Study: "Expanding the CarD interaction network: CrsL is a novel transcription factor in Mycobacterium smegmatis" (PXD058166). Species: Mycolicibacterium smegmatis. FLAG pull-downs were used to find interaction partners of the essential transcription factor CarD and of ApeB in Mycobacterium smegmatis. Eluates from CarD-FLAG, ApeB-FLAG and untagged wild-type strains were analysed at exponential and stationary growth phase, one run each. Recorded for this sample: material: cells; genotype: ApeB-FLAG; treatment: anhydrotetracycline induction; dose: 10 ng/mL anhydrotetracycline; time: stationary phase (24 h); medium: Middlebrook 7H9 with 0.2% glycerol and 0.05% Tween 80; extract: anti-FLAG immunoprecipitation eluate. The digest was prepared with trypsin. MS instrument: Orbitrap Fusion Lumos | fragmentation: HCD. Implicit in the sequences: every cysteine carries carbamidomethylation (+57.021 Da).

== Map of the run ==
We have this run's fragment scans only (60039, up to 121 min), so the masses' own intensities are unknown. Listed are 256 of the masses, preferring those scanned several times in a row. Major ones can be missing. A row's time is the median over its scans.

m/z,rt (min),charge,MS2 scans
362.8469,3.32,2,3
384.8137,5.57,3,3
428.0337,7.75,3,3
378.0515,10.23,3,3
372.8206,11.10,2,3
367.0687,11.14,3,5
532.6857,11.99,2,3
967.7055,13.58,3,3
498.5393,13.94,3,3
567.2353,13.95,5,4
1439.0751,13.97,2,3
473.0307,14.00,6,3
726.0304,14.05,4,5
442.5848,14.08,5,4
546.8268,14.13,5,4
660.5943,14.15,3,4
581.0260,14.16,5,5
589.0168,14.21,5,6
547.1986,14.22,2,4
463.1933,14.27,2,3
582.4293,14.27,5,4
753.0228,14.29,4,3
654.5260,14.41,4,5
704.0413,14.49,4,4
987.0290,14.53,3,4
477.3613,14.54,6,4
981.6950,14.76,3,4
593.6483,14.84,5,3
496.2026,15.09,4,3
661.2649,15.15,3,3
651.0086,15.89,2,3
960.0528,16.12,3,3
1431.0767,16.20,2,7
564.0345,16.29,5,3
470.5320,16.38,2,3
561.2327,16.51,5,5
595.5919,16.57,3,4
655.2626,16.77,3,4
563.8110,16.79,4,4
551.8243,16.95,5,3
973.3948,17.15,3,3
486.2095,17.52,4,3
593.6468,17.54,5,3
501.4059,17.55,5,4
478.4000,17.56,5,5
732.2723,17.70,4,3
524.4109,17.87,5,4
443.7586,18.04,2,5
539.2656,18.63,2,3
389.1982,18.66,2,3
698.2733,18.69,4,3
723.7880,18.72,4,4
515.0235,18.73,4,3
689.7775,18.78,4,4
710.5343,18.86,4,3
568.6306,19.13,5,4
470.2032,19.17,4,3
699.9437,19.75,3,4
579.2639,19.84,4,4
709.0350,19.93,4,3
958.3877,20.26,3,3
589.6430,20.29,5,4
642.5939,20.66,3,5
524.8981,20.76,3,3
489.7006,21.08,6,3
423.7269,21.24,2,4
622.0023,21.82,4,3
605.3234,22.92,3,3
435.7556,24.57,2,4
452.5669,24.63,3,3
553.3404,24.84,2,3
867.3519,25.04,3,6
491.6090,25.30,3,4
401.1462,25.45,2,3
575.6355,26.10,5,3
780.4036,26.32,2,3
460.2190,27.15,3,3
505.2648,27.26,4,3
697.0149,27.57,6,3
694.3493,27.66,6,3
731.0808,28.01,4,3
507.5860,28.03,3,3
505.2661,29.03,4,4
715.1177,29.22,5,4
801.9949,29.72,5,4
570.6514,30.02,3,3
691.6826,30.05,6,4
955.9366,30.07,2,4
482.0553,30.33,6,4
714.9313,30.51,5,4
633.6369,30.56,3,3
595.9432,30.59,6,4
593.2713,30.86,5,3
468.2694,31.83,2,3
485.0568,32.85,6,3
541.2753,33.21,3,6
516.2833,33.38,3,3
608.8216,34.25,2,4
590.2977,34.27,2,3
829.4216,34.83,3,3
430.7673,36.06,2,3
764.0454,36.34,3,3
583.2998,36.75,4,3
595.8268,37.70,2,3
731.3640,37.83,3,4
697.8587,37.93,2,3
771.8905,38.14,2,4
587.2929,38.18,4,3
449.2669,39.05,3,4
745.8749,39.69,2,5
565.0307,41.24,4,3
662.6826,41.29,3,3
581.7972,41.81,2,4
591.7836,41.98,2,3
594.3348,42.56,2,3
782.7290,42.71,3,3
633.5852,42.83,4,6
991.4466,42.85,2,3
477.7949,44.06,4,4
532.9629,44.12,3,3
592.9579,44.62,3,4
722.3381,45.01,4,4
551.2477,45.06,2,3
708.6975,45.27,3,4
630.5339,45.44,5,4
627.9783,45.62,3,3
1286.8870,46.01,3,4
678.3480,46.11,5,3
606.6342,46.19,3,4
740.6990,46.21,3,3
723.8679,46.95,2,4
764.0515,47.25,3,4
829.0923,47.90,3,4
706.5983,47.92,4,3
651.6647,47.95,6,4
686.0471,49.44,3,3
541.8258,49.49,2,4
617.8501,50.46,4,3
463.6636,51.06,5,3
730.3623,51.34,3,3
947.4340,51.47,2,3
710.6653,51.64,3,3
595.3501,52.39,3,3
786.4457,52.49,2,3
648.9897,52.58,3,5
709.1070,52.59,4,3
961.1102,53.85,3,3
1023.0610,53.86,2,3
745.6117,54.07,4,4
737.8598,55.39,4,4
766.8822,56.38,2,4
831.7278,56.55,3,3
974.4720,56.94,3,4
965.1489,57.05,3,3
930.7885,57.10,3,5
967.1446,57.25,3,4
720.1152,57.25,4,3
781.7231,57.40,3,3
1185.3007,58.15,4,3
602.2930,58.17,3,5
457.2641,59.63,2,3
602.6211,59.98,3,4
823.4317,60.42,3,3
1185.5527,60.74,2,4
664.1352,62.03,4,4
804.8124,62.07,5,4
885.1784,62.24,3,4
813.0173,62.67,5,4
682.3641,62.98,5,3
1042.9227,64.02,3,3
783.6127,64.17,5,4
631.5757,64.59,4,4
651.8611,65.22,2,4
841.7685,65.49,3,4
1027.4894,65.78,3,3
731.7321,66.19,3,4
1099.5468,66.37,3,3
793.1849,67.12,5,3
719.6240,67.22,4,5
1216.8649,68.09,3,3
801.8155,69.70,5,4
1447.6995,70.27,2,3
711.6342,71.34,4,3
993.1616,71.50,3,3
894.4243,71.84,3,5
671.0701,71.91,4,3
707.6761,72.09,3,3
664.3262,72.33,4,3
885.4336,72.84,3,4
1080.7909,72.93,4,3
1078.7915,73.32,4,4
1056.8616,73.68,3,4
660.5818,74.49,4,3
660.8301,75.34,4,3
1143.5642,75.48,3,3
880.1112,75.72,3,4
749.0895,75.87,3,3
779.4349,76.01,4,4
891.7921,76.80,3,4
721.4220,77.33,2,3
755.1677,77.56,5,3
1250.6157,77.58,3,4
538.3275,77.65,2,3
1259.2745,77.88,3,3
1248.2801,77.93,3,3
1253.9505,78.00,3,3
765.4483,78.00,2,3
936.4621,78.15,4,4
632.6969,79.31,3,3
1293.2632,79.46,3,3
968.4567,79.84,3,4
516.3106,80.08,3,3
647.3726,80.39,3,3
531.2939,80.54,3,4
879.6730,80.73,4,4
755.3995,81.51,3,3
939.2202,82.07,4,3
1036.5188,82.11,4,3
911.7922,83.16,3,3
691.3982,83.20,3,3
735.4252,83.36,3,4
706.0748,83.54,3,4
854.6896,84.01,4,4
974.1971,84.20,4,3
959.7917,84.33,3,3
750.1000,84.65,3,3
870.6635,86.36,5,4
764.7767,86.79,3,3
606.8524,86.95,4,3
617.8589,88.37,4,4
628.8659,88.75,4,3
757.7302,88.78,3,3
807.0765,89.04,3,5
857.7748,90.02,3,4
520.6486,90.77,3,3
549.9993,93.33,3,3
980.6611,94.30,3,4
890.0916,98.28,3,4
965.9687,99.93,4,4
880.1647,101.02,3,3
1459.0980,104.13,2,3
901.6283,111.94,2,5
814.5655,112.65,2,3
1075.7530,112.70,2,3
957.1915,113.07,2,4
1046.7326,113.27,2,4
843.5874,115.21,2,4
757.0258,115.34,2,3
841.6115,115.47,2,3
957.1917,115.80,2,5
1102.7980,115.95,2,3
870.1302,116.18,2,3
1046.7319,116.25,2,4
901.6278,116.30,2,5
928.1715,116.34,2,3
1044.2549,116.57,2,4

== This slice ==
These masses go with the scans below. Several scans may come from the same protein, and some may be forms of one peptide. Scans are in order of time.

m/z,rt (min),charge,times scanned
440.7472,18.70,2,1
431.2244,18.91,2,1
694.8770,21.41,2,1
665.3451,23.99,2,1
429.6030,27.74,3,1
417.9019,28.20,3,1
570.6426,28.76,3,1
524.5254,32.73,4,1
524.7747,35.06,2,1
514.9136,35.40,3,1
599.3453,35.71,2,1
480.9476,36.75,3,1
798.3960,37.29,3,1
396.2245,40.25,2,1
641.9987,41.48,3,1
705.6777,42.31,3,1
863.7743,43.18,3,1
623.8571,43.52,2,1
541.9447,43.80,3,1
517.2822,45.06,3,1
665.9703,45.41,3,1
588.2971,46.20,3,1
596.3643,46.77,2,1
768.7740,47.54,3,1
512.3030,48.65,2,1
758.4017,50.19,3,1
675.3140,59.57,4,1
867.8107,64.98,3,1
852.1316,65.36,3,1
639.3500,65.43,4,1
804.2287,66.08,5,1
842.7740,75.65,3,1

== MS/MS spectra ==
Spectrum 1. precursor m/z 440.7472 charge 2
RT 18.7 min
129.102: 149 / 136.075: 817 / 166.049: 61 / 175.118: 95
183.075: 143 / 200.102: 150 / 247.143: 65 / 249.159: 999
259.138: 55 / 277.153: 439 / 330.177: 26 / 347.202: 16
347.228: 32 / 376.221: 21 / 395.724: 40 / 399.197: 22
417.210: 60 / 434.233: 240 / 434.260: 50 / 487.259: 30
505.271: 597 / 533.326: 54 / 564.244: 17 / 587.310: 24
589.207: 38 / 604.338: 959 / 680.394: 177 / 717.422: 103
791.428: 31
Assigned peaks: 175.118 = y1; 347.202 = y3; 434.233 = y4; 505.271 = y5; 604.338 = y6; 717.422 = y7; 277.153 = b2; 376.221 = b3; 259.138 = y2-NH3; 330.177 = y3-NH3; 417.210 = y4-NH3; 487.259 = y5-H2O; 587.310 = b6-H2O; 249.159 = a2; 136.075 = immonium Y
Plausible peptides:
* YLVASATR 0.99
From: ESX-1 secretion system protein EccE1 (eccE1, A0QNL0)

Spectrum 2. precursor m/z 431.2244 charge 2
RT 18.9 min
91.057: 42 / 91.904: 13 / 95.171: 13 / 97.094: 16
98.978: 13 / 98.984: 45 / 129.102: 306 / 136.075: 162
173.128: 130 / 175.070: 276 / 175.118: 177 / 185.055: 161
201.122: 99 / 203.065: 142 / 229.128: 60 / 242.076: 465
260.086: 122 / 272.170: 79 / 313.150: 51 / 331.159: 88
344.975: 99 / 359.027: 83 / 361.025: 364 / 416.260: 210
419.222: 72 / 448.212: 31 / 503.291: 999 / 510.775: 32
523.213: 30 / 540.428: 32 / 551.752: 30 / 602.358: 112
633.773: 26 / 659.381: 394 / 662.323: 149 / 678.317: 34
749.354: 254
Assigned peaks: 175.118 = y1; 416.260 = y4; 503.291 = y5; 602.358 = y6; 659.381 = y7; 203.065 = b2; 260.086 = b3; 229.128 = y2-NH3; 185.055 = b2-H2O; 242.076 = b3-H2O; 175.070 = a2; 331.159 = int. SGVS
Plausible peptides:
* DSGVSGLAR 0.99
From: ESX-1 secretion system protein EccE1 (eccE1, A0QNL0)

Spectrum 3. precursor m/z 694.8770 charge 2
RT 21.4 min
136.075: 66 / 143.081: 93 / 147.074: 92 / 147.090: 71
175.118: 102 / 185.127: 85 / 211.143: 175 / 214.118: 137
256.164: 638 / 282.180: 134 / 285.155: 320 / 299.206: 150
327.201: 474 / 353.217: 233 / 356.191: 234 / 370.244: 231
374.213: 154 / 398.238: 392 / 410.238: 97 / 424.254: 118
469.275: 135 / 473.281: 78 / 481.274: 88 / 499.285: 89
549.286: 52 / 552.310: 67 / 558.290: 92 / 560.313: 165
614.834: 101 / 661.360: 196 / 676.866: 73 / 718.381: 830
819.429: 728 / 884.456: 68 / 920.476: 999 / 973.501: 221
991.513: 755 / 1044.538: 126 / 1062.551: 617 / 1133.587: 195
Assigned peaks: 175.118 = y1; 374.213 = y3; 473.281 = y4; 560.313 = y5; 661.360 = y6; 718.381 = y7; 819.429 = y8; 920.476 = y9; 991.513 = y10; 1062.551 = y11; 1133.587 = y12; 143.081 = b2; 256.164 = b3; 327.201 = b4; 398.238 = b5; 469.275 = b6; 973.501 = y10-H2O; 1044.538 = y11-H2O; 558.290 = y12-H2O++; 614.834 = y13-H2O++; 552.310 = b7-H2O; 299.206 = a4; 370.244 = a5; 185.127 = int. AL; 214.118 = int. AAA
Plausible peptides:
* AALAAATTGTSVAQR 0.99
From: LemA protein (MSMEG_3063, A0QWU1)

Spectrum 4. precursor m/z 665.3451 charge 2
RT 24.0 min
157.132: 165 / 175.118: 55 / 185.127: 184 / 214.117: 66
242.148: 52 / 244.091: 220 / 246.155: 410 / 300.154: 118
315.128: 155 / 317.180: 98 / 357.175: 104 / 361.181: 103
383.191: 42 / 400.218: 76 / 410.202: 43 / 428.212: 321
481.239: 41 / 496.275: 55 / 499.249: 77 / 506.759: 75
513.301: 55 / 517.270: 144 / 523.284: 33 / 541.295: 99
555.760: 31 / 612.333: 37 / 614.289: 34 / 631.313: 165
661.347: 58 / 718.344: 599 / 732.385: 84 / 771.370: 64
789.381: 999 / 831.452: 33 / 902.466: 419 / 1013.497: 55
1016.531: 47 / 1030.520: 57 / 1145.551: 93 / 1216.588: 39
Assigned peaks: 175.118 = y1; 246.155 = y2; 361.181 = y3; 517.270 = y5; 631.313 = y6; 718.344 = y7; 789.381 = y8; 902.466 = y9; 1030.520 = y10; 1145.551 = y11; 1216.588 = y12; 185.127 = b2; 300.154 = b3; 428.212 = b4; 541.295 = b5; 612.333 = b6; 614.289 = y6-NH3; 771.370 = y8-H2O; 1013.497 = y10-NH3; 506.759 = y10-H2O++; 410.202 = b4-H2O; 523.284 = b5-H2O; 157.132 = a2; 400.218 = a4; 513.301 = a5; 242.148 = int. QL; 244.091 = int. DQ; 315.128 = int. ADQ; 357.175 = int. DQL
Plausible peptides:
* IADQLASNGVDAR 0.90
From: ESX-1 secretion system protein EccE1 (eccE1, A0QNL0)

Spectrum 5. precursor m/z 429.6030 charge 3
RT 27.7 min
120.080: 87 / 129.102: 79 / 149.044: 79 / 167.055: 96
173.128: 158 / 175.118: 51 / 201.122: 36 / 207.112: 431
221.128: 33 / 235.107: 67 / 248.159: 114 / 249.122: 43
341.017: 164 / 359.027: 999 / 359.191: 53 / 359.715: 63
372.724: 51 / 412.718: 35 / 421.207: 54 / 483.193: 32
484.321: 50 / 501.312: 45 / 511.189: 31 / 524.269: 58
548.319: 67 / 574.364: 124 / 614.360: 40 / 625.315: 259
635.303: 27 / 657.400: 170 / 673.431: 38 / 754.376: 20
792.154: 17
Assigned peaks: 175.118 = y1; 574.364 = y5; 673.431 = y6; 614.360 = b5
Plausible peptides:
* KSVWLVSAIKR 0.55
From: Methyltransferase type 11 (MSMEI_2569, I7G0E7), if the peptide is right

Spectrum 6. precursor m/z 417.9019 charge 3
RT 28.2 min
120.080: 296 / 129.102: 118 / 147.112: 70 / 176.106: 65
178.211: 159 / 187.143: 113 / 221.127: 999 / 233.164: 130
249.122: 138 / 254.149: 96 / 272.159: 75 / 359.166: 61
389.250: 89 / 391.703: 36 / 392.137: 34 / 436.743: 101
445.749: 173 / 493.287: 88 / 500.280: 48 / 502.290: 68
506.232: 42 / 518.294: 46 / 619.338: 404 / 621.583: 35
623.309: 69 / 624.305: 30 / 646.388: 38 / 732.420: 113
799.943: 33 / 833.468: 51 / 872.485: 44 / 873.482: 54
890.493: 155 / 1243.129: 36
Assigned peaks: 147.112 = y1; 389.250 = y3; 518.294 = y4; 619.338 = y5; 732.420 = y6; 833.468 = y7; 890.493 = y8; 445.749 = y8++; 502.290 = y9++; 249.122 = b2; 129.102 = y1-H2O; 500.280 = y4-H2O; 872.485 = y8-H2O; 436.743 = y8-H2O++; 493.287 = y9-H2O++; 221.127 = a2; 254.149 = int. LGT-H2O; 272.159 = int. LGT; 120.080 = immonium F
Plausible peptides:
* TFLGTLTENKK 0.99
From: Large ribosomal subunit protein uL4 (rplD, A0QSD2)

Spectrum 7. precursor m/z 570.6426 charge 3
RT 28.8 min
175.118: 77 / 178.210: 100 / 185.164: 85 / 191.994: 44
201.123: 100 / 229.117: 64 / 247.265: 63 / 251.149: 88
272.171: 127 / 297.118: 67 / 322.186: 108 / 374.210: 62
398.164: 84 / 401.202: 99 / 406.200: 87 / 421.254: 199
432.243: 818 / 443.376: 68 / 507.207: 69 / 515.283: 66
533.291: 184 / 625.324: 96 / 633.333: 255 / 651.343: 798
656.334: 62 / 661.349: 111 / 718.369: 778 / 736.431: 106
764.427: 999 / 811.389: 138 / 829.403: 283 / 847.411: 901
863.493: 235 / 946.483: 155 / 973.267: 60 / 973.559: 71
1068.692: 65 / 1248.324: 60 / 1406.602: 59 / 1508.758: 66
Assigned peaks: 432.243 = y4; 533.291 = y5; 661.349 = y6; 718.369 = y7; 847.411 = y8; 946.483 = y9; 251.149 = b2; 322.186 = b3; 421.254 = b4; 651.343 = b6; 764.427 = b7; 863.493 = b8; 515.283 = y5-H2O; 829.403 = y8-H2O; 633.333 = b6-H2O; 736.431 = a7; 201.123 = int. VT; 229.117 = int. VE; 401.202 = int. AVTE
Plausible peptides:
* IHAVTELVEGQTPSTK 0.99
From: Large ribosomal subunit protein uL4 (rplD, A0QSD2)

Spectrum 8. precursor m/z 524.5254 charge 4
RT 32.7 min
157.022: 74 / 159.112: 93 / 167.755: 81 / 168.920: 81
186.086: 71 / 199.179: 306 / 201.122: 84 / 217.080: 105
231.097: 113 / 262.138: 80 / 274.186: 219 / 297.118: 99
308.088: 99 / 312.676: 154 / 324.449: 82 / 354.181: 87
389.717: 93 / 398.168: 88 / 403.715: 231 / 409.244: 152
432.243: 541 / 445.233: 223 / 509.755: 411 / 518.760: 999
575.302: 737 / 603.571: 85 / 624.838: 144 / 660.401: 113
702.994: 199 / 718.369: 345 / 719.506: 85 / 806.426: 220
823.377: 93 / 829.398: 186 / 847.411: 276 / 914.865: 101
Compared with scan 7, this peptide measures about 385.17 Da heavier. Shared peaks include scan 7's y4, y7 and y8. Shifted by that mass: scan 7's b4 to 806.426 (b7 here).
Assigned peaks: 432.243 = y4; 718.369 = y7; 847.411 = y8; 354.181 = b6++; 806.426 = b7; 403.715 = b7++; 518.760 = b9++; 575.302 = b10++; 624.838 = b11++; 829.398 = y8-H2O; 445.233 = b8-H2O++; 509.755 = b9-H2O++; 186.086 = int. GQ; 201.122 = int. VT; 231.097 = int. TE
Plausible peptides:
* NDRIHAVTELVEGQTPSTK 0.90
From: Large ribosomal subunit protein uL4 (rplD, A0QSD2)

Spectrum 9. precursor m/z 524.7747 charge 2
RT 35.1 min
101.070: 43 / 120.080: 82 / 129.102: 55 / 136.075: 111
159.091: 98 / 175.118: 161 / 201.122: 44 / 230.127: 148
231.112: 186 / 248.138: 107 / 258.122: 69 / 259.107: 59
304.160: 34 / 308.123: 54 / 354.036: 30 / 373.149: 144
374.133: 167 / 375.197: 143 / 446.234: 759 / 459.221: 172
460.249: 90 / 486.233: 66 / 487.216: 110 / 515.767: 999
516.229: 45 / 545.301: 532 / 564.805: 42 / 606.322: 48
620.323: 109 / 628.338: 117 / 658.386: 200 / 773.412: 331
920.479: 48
Assigned peaks: 175.118 = y1; 304.160 = y2; 375.197 = y3; 446.234 = y4; 545.301 = y5; 658.386 = y6; 773.412 = y7; 920.479 = y8; 258.122 = b2-H2O; 259.107 = b2-NH3; 373.149 = b3-H2O; 374.133 = b3-NH3; 486.233 = b4-H2O; 487.216 = b4-NH3; 101.070 = a1; 248.138 = a2; 515.767 = precursor-H2O++; 120.080 = immonium F
Plausible peptides:
* QFDLVAAER 0.99
From: Uncharacterized protein (MSMEI_6610, I7GG54)

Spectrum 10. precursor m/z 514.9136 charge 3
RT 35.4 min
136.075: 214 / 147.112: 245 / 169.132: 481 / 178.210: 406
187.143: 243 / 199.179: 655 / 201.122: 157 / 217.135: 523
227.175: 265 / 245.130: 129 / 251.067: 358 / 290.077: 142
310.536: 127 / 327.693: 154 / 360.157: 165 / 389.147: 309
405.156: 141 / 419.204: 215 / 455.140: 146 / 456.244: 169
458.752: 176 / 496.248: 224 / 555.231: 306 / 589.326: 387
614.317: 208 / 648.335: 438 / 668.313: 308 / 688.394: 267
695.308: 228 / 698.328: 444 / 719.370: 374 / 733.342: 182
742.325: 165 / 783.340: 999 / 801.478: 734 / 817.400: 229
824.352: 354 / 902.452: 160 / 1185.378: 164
Assigned peaks: 147.112 = y1; 648.335 = y5; 719.370 = y6; 698.328 = y11++; 419.204 = b3; 695.308 = b5; 824.352 = b6
Plausible peptides:
* FDRFEEACEVLK 0.99
From: Luciferase-like protein (MSMEI_6285, I7GFT1)

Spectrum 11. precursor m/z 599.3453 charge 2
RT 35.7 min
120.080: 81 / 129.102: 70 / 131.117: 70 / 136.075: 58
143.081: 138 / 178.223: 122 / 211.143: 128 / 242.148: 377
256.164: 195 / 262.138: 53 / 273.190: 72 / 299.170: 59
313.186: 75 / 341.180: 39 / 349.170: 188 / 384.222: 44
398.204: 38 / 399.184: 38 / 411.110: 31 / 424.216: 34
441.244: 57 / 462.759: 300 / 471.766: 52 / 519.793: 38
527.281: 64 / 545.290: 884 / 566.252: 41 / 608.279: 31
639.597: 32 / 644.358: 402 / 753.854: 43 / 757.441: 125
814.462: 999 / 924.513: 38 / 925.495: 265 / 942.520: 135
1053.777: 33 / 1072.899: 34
Assigned peaks: 262.138 = y2; 349.170 = y3; 545.290 = y5; 644.358 = y6; 757.441 = y7; 814.462 = y8; 942.520 = y9; 471.766 = y9++; 143.081 = b2; 256.164 = b3; 384.222 = b4; 441.244 = b5; 129.102 = y1-H2O; 527.281 = y5-H2O; 924.513 = y9-H2O; 925.495 = y9-NH3; 462.759 = y9-H2O++; 519.793 = y10-NH3++; 424.216 = b5-NH3; 242.148 = int. LQ; 299.170 = int. LQG; 313.186 = int. ALQ; 399.184 = int. PVSD
Plausible peptides:
* AALQGIVPVSDK 0.99
From: ESX-1 secretion system protein EccE1 (eccE1, A0QNL0)

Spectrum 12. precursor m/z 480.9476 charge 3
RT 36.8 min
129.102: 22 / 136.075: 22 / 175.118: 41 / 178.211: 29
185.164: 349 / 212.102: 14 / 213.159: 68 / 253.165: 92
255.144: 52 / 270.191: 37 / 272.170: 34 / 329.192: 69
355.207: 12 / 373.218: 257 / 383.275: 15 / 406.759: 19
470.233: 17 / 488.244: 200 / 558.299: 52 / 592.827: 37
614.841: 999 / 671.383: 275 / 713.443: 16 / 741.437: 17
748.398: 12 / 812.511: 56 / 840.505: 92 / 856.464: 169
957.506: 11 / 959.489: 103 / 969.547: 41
Assigned peaks: 175.118 = y1; 272.170 = y2; 373.218 = y3; 488.244 = y4; 748.398 = y6; 959.489 = y8; 558.299 = y9++; 614.841 = y10++; 671.383 = y11++; 213.159 = b2; 840.505 = b7; 255.144 = y2-NH3; 355.207 = y3-H2O; 470.233 = y4-H2O; 185.164 = a2; 812.511 = a7; 212.102 = int. PN; 270.191 = int. LR; 383.275 = int. ILR
Plausible peptides:
* VILRPNFIDTPR 0.99
From: ESX-1 secretion system protein EccE1 (eccE1, A0QNL0)

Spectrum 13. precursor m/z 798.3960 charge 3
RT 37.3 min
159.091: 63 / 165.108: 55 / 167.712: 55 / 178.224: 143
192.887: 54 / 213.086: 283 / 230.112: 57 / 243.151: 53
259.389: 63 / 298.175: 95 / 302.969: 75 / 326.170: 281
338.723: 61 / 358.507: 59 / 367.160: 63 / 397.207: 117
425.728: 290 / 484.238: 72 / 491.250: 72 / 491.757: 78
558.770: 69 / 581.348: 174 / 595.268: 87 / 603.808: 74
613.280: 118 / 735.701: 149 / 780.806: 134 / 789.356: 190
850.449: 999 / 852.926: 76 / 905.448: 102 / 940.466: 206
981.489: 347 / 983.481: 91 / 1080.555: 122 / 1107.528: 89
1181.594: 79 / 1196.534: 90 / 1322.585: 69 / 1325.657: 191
Assigned peaks: 581.348 = y5; 850.449 = y8; 425.728 = y8++; 981.489 = y9; 491.250 = y9++; 1080.555 = y10; 1181.594 = y11; 1325.657 = y13; 940.466 = y19++; 735.701 = y22+++; 852.926 = y17-NH3++; 1107.528 = b12-H2O; 213.086 = int. PD; 326.170 = int. PDI; 397.207 = int. PDIA; 484.238 = int. PDIAS; 613.280 = int. PDIASE; 491.757 = y9++ iso1
Plausible peptides:
* STPDIASEPAVGSTVMPGDHVAVR 0.90
From: ESX-1 secretion system protein EccE1 (eccE1, A0QNL0)

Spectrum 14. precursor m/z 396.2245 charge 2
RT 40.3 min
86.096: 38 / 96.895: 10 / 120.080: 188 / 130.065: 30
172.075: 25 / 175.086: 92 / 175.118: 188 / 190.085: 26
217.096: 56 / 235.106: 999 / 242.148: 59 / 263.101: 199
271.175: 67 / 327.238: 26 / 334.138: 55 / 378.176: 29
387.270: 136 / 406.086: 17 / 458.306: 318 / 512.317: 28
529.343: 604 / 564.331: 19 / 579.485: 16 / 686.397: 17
Assigned peaks: none
Plausible peptides: unassigned

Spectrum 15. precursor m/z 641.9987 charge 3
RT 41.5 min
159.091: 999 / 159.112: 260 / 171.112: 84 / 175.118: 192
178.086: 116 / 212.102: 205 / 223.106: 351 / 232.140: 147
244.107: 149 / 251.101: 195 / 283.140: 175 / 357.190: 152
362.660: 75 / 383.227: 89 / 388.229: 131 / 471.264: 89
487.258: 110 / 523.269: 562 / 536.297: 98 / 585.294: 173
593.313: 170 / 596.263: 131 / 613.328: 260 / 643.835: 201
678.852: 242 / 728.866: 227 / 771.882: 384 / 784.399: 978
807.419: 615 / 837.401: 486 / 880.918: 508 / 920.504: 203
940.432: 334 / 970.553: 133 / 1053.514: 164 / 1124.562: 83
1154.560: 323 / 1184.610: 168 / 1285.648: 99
Assigned peaks: 175.118 = y1; 232.140 = y2; 388.229 = y4; 807.419 = y8; 920.504 = y9; 1184.610 = y11; 1285.648 = y12; 678.852 = y13++; 784.399 = y15++; 523.269 = y15+++; 585.294 = y16+++; 171.112 = b2; 357.190 = b3; 283.140 = int. PNA; 159.091 = immonium W
Plausible peptides:
* IGWPNATTYLGPHQGVGR 0.99
From: ESX-1 secretion system protein EccE1 (eccE1, A0QNL0)

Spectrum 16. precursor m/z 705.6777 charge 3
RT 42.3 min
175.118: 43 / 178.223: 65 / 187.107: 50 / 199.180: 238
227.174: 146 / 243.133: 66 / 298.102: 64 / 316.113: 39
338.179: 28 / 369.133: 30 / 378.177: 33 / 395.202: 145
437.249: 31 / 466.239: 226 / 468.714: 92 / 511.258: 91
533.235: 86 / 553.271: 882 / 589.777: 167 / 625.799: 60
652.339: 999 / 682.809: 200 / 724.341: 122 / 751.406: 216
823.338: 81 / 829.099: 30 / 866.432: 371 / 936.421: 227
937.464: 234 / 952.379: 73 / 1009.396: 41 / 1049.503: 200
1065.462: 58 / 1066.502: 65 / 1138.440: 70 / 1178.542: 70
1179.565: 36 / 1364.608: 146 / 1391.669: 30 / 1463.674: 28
Assigned peaks: 175.118 = y1; 338.179 = y2; 395.202 = y3; 466.239 = y4; 553.271 = y5; 652.339 = y6; 751.406 = y7; 866.432 = y8; 937.464 = y9; 1391.669 = y13; 227.174 = b2; 724.341 = b6; 936.421 = b8; 468.714 = b8++; 1049.503 = b9; 1178.542 = b10; 589.777 = b10++; 1364.608 = b12; 682.809 = b12++; 1463.674 = b13; 378.177 = y3-NH3; 199.180 = a2; 187.107 = int. VS; 243.133 = int. LE; 298.102 = int. EAD-H2O; 316.113 = int. EAD; 369.133 = int. AHC
Plausible peptides:
* LLEAHCPDLEADVVSAGYR 0.99
From: ESX-1 secretion system protein EccE1 (eccE1, A0QNL0)

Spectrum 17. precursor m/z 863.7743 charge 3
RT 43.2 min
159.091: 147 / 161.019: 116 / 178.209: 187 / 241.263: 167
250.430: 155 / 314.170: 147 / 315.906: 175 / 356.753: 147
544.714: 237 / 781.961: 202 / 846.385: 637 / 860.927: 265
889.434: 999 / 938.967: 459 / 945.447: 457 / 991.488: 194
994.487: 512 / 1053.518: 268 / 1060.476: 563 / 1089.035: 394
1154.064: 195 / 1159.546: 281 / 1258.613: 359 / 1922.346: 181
Assigned peaks: 846.385 = y9; 945.447 = y10; 1060.476 = y11; 1159.546 = y12; 1258.613 = y13; 860.927 = y17++; 889.434 = y18++; 938.967 = y19++; 1053.518 = y21++; 1089.035 = y22++; 994.487 = y20-NH3++; 314.170 = int. AIE
Plausible peptides:
* VAIEATQVGPIDHVVDVGCGPGTAAR 0.90
From: Methyltransferase type 11 (MSMEI_2569, I7G0E7)

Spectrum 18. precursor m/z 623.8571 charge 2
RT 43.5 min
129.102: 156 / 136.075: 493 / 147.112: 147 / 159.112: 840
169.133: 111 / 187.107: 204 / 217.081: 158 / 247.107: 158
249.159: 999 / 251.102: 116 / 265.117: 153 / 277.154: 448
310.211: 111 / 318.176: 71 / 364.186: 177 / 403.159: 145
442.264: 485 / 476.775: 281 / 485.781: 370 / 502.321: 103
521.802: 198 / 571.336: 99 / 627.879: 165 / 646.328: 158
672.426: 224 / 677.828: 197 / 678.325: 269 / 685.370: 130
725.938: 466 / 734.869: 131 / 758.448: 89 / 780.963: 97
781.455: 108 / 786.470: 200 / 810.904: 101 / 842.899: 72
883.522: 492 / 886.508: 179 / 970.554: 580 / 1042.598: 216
Assigned peaks: 147.112 = y1; 502.321 = y4; 672.426 = y6; 786.470 = y7; 883.522 = y8; 442.264 = y8++; 970.554 = y9; 485.781 = y9++; 277.154 = b2; 364.186 = b3; 129.102 = y1-H2O; 476.775 = y9-H2O++; 249.159 = a2; 251.102 = int. YS; 136.075 = immonium Y
Plausible peptides:
* LYSPNGIELIK 0.99
From: Uncharacterized protein (MSMEI_6610, I7GG54)

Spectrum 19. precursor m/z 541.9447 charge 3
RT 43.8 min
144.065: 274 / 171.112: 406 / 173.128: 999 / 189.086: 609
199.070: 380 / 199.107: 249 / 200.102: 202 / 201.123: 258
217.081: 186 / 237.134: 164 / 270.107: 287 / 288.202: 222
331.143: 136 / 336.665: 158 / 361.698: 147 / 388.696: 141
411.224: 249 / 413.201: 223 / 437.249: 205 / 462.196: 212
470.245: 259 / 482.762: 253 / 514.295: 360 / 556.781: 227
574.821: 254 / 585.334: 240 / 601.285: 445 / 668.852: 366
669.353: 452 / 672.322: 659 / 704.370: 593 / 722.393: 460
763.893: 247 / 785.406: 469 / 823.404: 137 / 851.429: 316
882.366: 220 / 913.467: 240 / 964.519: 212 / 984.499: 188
Assigned peaks: 288.202 = y2; 514.295 = y4; 585.334 = y5; 722.393 = y6; 361.698 = y6++; 851.429 = y7; 964.519 = y8; 482.762 = y8++; 574.821 = y10++; 668.852 = y12++; 704.370 = y13++; 217.081 = b2; 199.070 = b2-H2O; 270.107 = b3-H2O; 189.086 = a2; 411.224 = int. APEL; 669.353 = y12++ iso1
Plausible peptides:
* DTAGMLALEHAPELR 0.99
From: Putative CydC ABC transporter (MSMEG3240, A4ZHS8)

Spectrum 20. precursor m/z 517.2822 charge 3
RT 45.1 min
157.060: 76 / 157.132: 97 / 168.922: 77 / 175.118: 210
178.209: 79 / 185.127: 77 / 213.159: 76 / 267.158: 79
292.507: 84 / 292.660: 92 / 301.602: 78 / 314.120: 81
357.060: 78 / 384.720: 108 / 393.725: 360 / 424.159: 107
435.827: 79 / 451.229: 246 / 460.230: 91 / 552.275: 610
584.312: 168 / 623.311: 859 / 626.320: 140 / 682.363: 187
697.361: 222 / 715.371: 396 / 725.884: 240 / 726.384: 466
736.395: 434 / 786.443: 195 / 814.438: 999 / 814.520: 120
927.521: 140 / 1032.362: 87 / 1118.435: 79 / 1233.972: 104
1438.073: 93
Assigned peaks: 175.118 = y1; 451.229 = y3; 552.275 = y4; 623.311 = y5; 736.395 = y6; 682.363 = y12++; 725.884 = y13++; 715.371 = b7; 814.438 = b8; 927.521 = b9; 697.361 = b7-H2O; 786.443 = a8; 157.132 = int. IA-CO; 185.127 = int. IA; 213.159 = int. VI
Plausible peptides:
* VSGRLDSVIATFER 0.99
From: Putative CydC ABC transporter (MSMEG3240, A4ZHS8)

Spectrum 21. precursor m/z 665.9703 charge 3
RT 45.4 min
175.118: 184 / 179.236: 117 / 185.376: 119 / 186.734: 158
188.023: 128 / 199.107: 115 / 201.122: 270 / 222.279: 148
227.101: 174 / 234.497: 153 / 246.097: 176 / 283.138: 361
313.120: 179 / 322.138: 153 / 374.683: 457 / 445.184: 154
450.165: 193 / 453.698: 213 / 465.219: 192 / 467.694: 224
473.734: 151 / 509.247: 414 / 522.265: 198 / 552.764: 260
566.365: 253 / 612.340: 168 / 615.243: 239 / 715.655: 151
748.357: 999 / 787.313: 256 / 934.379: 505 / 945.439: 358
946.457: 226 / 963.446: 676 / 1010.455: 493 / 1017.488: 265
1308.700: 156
Assigned peaks: 175.118 = y1; 522.265 = y4; 748.357 = y6; 374.683 = y6++; 963.446 = y9; 787.313 = b6; 934.379 = b7; 467.694 = b7++; 945.439 = y9-H2O; 322.138 = a3; 199.107 = int. TP; 227.101 = int. PE
Plausible peptides:
* YADHWNFVGGTPEEFAR 0.90
From: Luciferase-like protein (MSMEI_6285, I7GFT1)

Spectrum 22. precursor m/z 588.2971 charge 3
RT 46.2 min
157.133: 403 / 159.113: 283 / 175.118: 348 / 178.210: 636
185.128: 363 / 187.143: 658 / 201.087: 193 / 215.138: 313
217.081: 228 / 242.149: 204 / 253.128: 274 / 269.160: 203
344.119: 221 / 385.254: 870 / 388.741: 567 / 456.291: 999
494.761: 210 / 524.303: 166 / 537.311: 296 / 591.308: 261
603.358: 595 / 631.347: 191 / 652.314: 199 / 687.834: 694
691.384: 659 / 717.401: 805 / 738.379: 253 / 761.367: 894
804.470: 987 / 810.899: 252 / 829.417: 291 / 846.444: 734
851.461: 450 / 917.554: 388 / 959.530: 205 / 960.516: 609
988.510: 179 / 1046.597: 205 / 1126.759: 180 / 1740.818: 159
Assigned peaks: 175.118 = y1; 591.308 = y5; 738.379 = y6; 851.461 = y7; 988.510 = y8; 494.761 = y8++; 652.314 = y11++; 687.834 = y12++; 761.367 = y13++; 810.899 = y14++; 242.149 = b3
Plausible peptides:
* AAVFAEDAHLFDTTVR 0.99
From: Putative CydC ABC transporter (MSMEG3240, A4ZHS8)
Looks chimeric with: IAVVHNGIIENFAPLR (3+, m/z 588.34): 185.128 = b2; 385.254 = y3; 456.291 = y4; 603.358 = y5; 691.384 = b7; 717.401 = y6; 804.470 = b8; 846.444 = y7; 917.554 = b9; 959.530 = y8; 1046.597 = b10

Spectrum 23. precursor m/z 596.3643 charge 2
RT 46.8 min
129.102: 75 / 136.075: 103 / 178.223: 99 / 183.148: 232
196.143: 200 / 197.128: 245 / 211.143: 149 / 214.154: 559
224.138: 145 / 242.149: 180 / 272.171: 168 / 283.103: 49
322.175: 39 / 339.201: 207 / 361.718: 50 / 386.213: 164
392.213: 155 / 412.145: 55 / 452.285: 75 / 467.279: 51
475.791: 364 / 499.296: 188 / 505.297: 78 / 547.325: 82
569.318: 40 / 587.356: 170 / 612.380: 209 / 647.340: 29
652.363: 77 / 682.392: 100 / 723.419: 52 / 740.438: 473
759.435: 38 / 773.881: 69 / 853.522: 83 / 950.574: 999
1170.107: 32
Assigned peaks: 272.171 = y2; 386.213 = y3; 499.296 = y4; 612.380 = y5; 740.438 = y6; 853.522 = y7; 950.574 = y8; 475.791 = y8++; 242.149 = b2; 339.201 = b3; 452.285 = b4; 467.279 = y8-NH3++; 224.138 = b2-H2O; 322.175 = b3-NH3; 214.154 = a2; 587.356 = precursor-H2O++; 183.148 = int. LP-CO; 211.143 = int. LP
Plausible peptides:
* QLPIQLINPR 0.99
From: ESX-1 secretion system protein EccE1 (eccE1, A0QNL0)

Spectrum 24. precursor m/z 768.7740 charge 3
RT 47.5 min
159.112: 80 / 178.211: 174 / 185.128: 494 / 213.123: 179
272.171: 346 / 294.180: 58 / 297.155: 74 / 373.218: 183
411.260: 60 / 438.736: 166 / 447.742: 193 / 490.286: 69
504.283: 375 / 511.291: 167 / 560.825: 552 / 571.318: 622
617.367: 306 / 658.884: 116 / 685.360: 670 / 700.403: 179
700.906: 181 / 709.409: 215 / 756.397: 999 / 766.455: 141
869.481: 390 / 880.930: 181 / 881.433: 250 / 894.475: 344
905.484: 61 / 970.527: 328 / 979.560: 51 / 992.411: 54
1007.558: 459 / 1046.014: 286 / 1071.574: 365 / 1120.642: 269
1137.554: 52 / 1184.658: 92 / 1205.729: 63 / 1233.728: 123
Assigned peaks: 272.171 = y2; 373.218 = y3; 571.318 = y5; 685.360 = y6; 756.397 = y7; 869.481 = y8; 970.527 = y9; 1071.574 = y10; 1184.658 = y11; 894.475 = b10; 447.742 = b10++; 1007.558 = b11; 504.283 = b11++; 1120.642 = b12; 560.825 = b12++; 1233.728 = b13; 617.367 = b13++; 438.736 = b10-H2O++; 658.884 = b14-H2O++; 709.409 = b15-H2O++; 979.560 = a11; 1205.729 = a13; 185.128 = int. AI; 297.155 = int. PGAA
Plausible peptides:
* VRPGAAPSSAILLTTLANPTTPR 0.99
From: ESX-1 secretion system protein EccE1 (eccE1, A0QNL0)

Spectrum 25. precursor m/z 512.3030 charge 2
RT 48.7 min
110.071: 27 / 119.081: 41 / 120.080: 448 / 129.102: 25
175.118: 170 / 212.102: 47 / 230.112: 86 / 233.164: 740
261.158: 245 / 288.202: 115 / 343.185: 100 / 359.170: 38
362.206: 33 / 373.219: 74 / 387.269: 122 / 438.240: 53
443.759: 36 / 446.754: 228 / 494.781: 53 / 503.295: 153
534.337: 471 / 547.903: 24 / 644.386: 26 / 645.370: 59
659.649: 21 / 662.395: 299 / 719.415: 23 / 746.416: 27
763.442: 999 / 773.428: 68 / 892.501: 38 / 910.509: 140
Assigned peaks: 175.118 = y1; 288.202 = y2; 387.269 = y3; 534.337 = y4; 662.395 = y5; 763.442 = y6; 910.509 = y7; 261.158 = b2; 362.206 = b3; 645.370 = y5-NH3; 746.416 = y6-NH3; 373.219 = y6-H2O++; 892.501 = y7-H2O; 446.754 = y7-H2O++; 233.164 = a2; 503.295 = precursor-H2O++; 212.102 = int. TQ-H2O; 230.112 = int. TQ; 120.080 = immonium F
Plausible peptides:
* LFTQFVIR 0.99
From: ESX-1 secretion system protein EccE1 (eccE1, A0QNL0)

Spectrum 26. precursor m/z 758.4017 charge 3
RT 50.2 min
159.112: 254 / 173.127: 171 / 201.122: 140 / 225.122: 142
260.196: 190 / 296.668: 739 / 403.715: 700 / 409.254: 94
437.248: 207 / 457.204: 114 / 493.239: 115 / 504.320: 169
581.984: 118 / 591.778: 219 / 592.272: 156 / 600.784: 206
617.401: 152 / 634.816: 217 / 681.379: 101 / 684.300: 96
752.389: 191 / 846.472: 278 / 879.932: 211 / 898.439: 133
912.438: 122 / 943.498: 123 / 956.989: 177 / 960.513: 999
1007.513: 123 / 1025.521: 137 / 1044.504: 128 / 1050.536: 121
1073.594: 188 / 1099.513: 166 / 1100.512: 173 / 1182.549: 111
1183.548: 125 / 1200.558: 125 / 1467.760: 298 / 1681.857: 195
Assigned peaks: 296.668 = y4++; 403.715 = y6++; 681.379 = y11++; 912.438 = b8; 1025.521 = b9; 1467.760 = b13; 1681.857 = b15; 956.989 = y16-NH3++; 225.122 = b2-H2O; 1007.513 = b9-H2O; 752.389 = precursor-H2O+++
Plausible peptides:
* (+42.01)-TVTGERPEIILTDVDFNRR 0.60
From: Uncharacterized protein (MSMEI_6610, I7GG54), if the peptide is right

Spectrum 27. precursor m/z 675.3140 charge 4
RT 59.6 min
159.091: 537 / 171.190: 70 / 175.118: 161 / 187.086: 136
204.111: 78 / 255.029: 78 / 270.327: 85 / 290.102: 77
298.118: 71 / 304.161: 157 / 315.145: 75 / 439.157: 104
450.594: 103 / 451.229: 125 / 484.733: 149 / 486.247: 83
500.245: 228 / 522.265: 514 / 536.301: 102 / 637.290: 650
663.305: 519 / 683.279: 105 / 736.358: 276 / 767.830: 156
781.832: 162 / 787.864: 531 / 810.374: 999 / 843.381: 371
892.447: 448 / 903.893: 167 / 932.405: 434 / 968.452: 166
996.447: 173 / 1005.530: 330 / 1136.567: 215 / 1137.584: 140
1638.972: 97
Assigned peaks: 175.118 = y1; 304.161 = y2; 451.229 = y3; 522.265 = y4; 637.290 = y5; 736.358 = y6; 892.447 = y8; 1005.530 = y9; 1136.567 = y10; 787.864 = y14++; 500.245 = b4; 663.305 = b5; 810.374 = b6; 996.447 = b7; 781.832 = b12++; 903.893 = b14++; 932.405 = b15++; 843.381 = y15-NH3++; 968.452 = a7; 315.145 = int. WQ; 439.157 = int. GDEH; 159.091 = immonium W
Plausible peptides:
* LRDDYFWQGDEHMIGVVDAFER 0.99
From: Uncharacterized protein (MSMEI_6610, I7GG54)

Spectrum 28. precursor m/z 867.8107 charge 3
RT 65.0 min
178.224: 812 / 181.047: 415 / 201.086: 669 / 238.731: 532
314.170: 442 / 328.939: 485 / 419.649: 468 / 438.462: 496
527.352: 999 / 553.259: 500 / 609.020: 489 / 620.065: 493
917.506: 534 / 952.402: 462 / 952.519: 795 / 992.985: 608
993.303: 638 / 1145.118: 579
Assigned peaks: 527.352 = y5; 952.519 = y18++; 201.086 = b2; 314.170 = b3
Plausible peptides:
* AELVDAVAGPEHLQTLTDTLPGLLK 0.60
From: Uncharacterized protein (MSMEI_6610, I7GG54), if the peptide is right

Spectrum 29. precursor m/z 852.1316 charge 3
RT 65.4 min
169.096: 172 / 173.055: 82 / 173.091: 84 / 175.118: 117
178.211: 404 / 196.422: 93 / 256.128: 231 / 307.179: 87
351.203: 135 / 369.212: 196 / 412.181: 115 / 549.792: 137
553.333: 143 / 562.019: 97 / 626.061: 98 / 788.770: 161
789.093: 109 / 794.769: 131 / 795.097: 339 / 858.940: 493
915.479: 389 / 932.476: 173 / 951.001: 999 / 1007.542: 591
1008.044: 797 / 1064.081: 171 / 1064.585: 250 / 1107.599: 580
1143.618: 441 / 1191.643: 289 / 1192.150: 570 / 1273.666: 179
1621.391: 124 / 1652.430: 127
Assigned peaks: 175.118 = y1; 307.179 = y5++; 549.792 = y10++; 858.940 = y15++; 915.479 = y16++; 951.001 = y17++; 1007.542 = y18++; 1064.081 = y19++; 1107.599 = y20++; 1191.643 = y22++; 794.769 = y22+++; 173.091 = b2; 169.096 = int. AP; 256.128 = int. PAS; 369.212 = int. PASL; 553.333 = int. PASLIA; 795.097 = y22+++ iso1; 1008.044 = y18++ iso1; 1064.585 = y19++ iso1; 1192.150 = y22++ iso1
Plausible peptides:
* TAPASLIALYEQVVGPYPAPANRR 0.90
From: ESX-1 secretion system protein EccE1 (eccE1, A0QNL0)

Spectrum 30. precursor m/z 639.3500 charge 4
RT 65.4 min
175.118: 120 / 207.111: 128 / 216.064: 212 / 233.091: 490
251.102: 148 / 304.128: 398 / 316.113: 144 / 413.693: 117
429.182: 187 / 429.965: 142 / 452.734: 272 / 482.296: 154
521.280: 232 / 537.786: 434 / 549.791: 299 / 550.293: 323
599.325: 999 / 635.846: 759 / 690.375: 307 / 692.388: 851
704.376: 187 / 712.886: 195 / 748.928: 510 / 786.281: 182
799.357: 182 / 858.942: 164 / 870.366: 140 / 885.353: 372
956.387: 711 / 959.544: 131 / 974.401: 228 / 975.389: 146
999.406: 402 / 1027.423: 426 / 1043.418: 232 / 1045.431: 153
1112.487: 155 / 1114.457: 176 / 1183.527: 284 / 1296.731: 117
The same neutral mass as scan 29, in a different charge state and at about the same time. Recurring here: scan 29's y1, y10++ and y15++.
Assigned peaks: 175.118 = y1; 521.280 = y9++; 549.791 = y10++; 599.325 = y11++; 712.886 = y13++; 858.942 = y15++; 704.376 = y13-NH3++; 550.293 = y10++ iso1
Plausible peptides:
* TAPASLIALYEQVVGPYPAPANRR 0.90
From: ESX-1 secretion system protein EccE1 (eccE1, A0QNL0)
Looks chimeric with: RAYRIEDGIPVLLVDEAVAIEDDAEHQR (5+, m/z 639.33): 870.366 = y7; 999.406 = y8; 1112.487 = y9; 1183.527 = y10

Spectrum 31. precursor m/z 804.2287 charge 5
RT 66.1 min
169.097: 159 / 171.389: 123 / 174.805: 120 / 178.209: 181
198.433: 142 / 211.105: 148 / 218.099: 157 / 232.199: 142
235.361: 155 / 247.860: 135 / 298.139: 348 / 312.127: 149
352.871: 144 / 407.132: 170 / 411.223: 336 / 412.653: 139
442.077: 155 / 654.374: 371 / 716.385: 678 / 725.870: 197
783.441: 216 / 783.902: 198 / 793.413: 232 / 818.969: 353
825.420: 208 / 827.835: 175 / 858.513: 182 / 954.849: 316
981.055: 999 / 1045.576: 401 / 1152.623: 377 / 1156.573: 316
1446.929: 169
Assigned peaks: 858.513 = y8; 783.441 = y14++; 818.969 = y15++; 981.055 = y18++; 654.374 = y18+++; 1045.576 = y19++; 1152.623 = y21++; 1156.573 = b12; 783.902 = b16++; 169.097 = int. PA; 298.139 = int. PAE; 411.223 = int. ELPA
Plausible peptides:
* TPAGKTDGSVELPAELFDVEPNIALMHQVVTAQLAAKR 0.60
From: Large ribosomal subunit protein uL4 (rplD, A0QSD2), if the peptide is right

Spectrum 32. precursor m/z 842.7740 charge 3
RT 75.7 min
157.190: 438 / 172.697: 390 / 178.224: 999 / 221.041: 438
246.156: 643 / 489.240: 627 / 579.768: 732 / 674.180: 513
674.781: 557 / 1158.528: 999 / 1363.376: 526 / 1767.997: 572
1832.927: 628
Assigned peaks: 246.156 = y2; 489.240 = y5; 1158.528 = y11; 579.768 = y11++
Plausible peptides:
* ALISAFPVVLLDEPTENLDAGDAR 0.60
From: Putative CydC ABC transporter (MSMEG3240, A4ZHS8), if the peptide is right

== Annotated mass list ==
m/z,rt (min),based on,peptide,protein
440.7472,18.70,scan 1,YLVASATR,eccE1
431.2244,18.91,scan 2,DSGVSGLAR,eccE1
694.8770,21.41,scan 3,AALAAATTGTSVAQR,LemA protein (A0QWU1)
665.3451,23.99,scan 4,IADQLASNGVDAR,eccE1
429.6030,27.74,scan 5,KSVWLVSAIKR (uncertain),"Methyltransferase type 11 (I7G0E7), if the peptide is right"
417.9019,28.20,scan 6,TFLGTLTENKK,rplD
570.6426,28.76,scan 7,IHAVTELVEGQTPSTK,rplD
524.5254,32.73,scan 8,NDRIHAVTELVEGQTPSTK,rplD
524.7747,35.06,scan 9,QFDLVAAER,Uncharacterized protein (I7GG54)
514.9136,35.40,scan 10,FDRFEEACEVLK,Luciferase-like protein (I7GFT1)
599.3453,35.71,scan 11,AALQGIVPVSDK,eccE1
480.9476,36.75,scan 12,VILRPNFIDTPR,eccE1
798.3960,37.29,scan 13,STPDIASEPAVGSTVMPGDHVAVR,eccE1
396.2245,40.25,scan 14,unassigned,-
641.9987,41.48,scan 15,IGWPNATTYLGPHQGVGR,eccE1
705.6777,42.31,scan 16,LLEAHCPDLEADVVSAGYR,eccE1
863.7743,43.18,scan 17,VAIEATQVGPIDHVVDVGCGPGTAAR,Methyltransferase type 11 (I7G0E7)
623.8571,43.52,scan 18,LYSPNGIELIK,Uncharacterized protein (I7GG54)
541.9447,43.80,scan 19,DTAGMLALEHAPELR,Putative CydC ABC transporter (A4ZHS8)
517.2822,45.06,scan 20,VSGRLDSVIATFER,Putative CydC ABC transporter (A4ZHS8)
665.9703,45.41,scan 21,YADHWNFVGGTPEEFAR,Luciferase-like protein (I7GFT1)
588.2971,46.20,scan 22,AAVFAEDAHLFDTTVR,Putative CydC ABC transporter (A4ZHS8)
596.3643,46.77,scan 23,QLPIQLINPR,eccE1
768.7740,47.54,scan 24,VRPGAAPSSAILLTTLANPTTPR,eccE1
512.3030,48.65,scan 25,LFTQFVIR,eccE1
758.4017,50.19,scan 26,(+42.01)-TVTGERPEIILTDVDFNRR (uncertain),"Uncharacterized protein (I7GG54), if the peptide is right"
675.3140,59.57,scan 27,LRDDYFWQGDEHMIGVVDAFER,Uncharacterized protein (I7GG54)
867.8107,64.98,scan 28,AELVDAVAGPEHLQTLTDTLPGLLK (uncertain),"Uncharacterized protein (I7GG54), if the peptide is right"
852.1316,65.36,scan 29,TAPASLIALYEQVVGPYPAPANRR,eccE1
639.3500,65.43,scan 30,TAPASLIALYEQVVGPYPAPANRR,eccE1
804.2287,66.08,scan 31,TPAGKTDGSVELPAELFDVEPNIALMHQVVTAQLAAKR (uncertain),"rplD, if the peptide is right"
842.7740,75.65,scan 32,ALISAFPVVLLDEPTENLDAGDAR (uncertain),"Putative CydC ABC transporter (A4ZHS8), if the peptide is right"

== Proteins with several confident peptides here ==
- Scans 1, 2, 4, 11, 12, 13, 15, 16, 23, 24, 25, 29 and 30: 12 peptides of ESX-1 secretion system protein EccE1 (eccE1, A0QNL0). These scans cover residues 75-98, 139-157, 161-184, 204-233, 290-312, 323-334, 374-381, 412-441 and 444-453 of its 464 residues.
- Scans 6, 7 and 8: 3 peptides of Large ribosomal subunit protein uL4 (rplD, A0QSD2). These scans cover residues 121-139 and 143-153 of its 215 residues. Scan 31 may belong here too.
- Scans 9, 18 and 27: 3 peptides of Uncharacterized protein (MSMEI_6610, I7GG54). These scans cover residues 71-92, 133-141 and 296-306 of its 466 residues. Scans 26 and 28 may belong here too.
- Scans 10 and 21: 2 peptides of Luciferase-like protein (MSMEI_6285, I7GFT1). These scans cover residues 155-166 and 217-233 of its 313 residues.
- Scans 19, 20 and 22: 3 peptides of Putative CydC ABC transporter (MSMEG3240, A4ZHS8). These scans cover residues 202-230 and 372-387 of its 515 residues. Scan 32 may belong here too.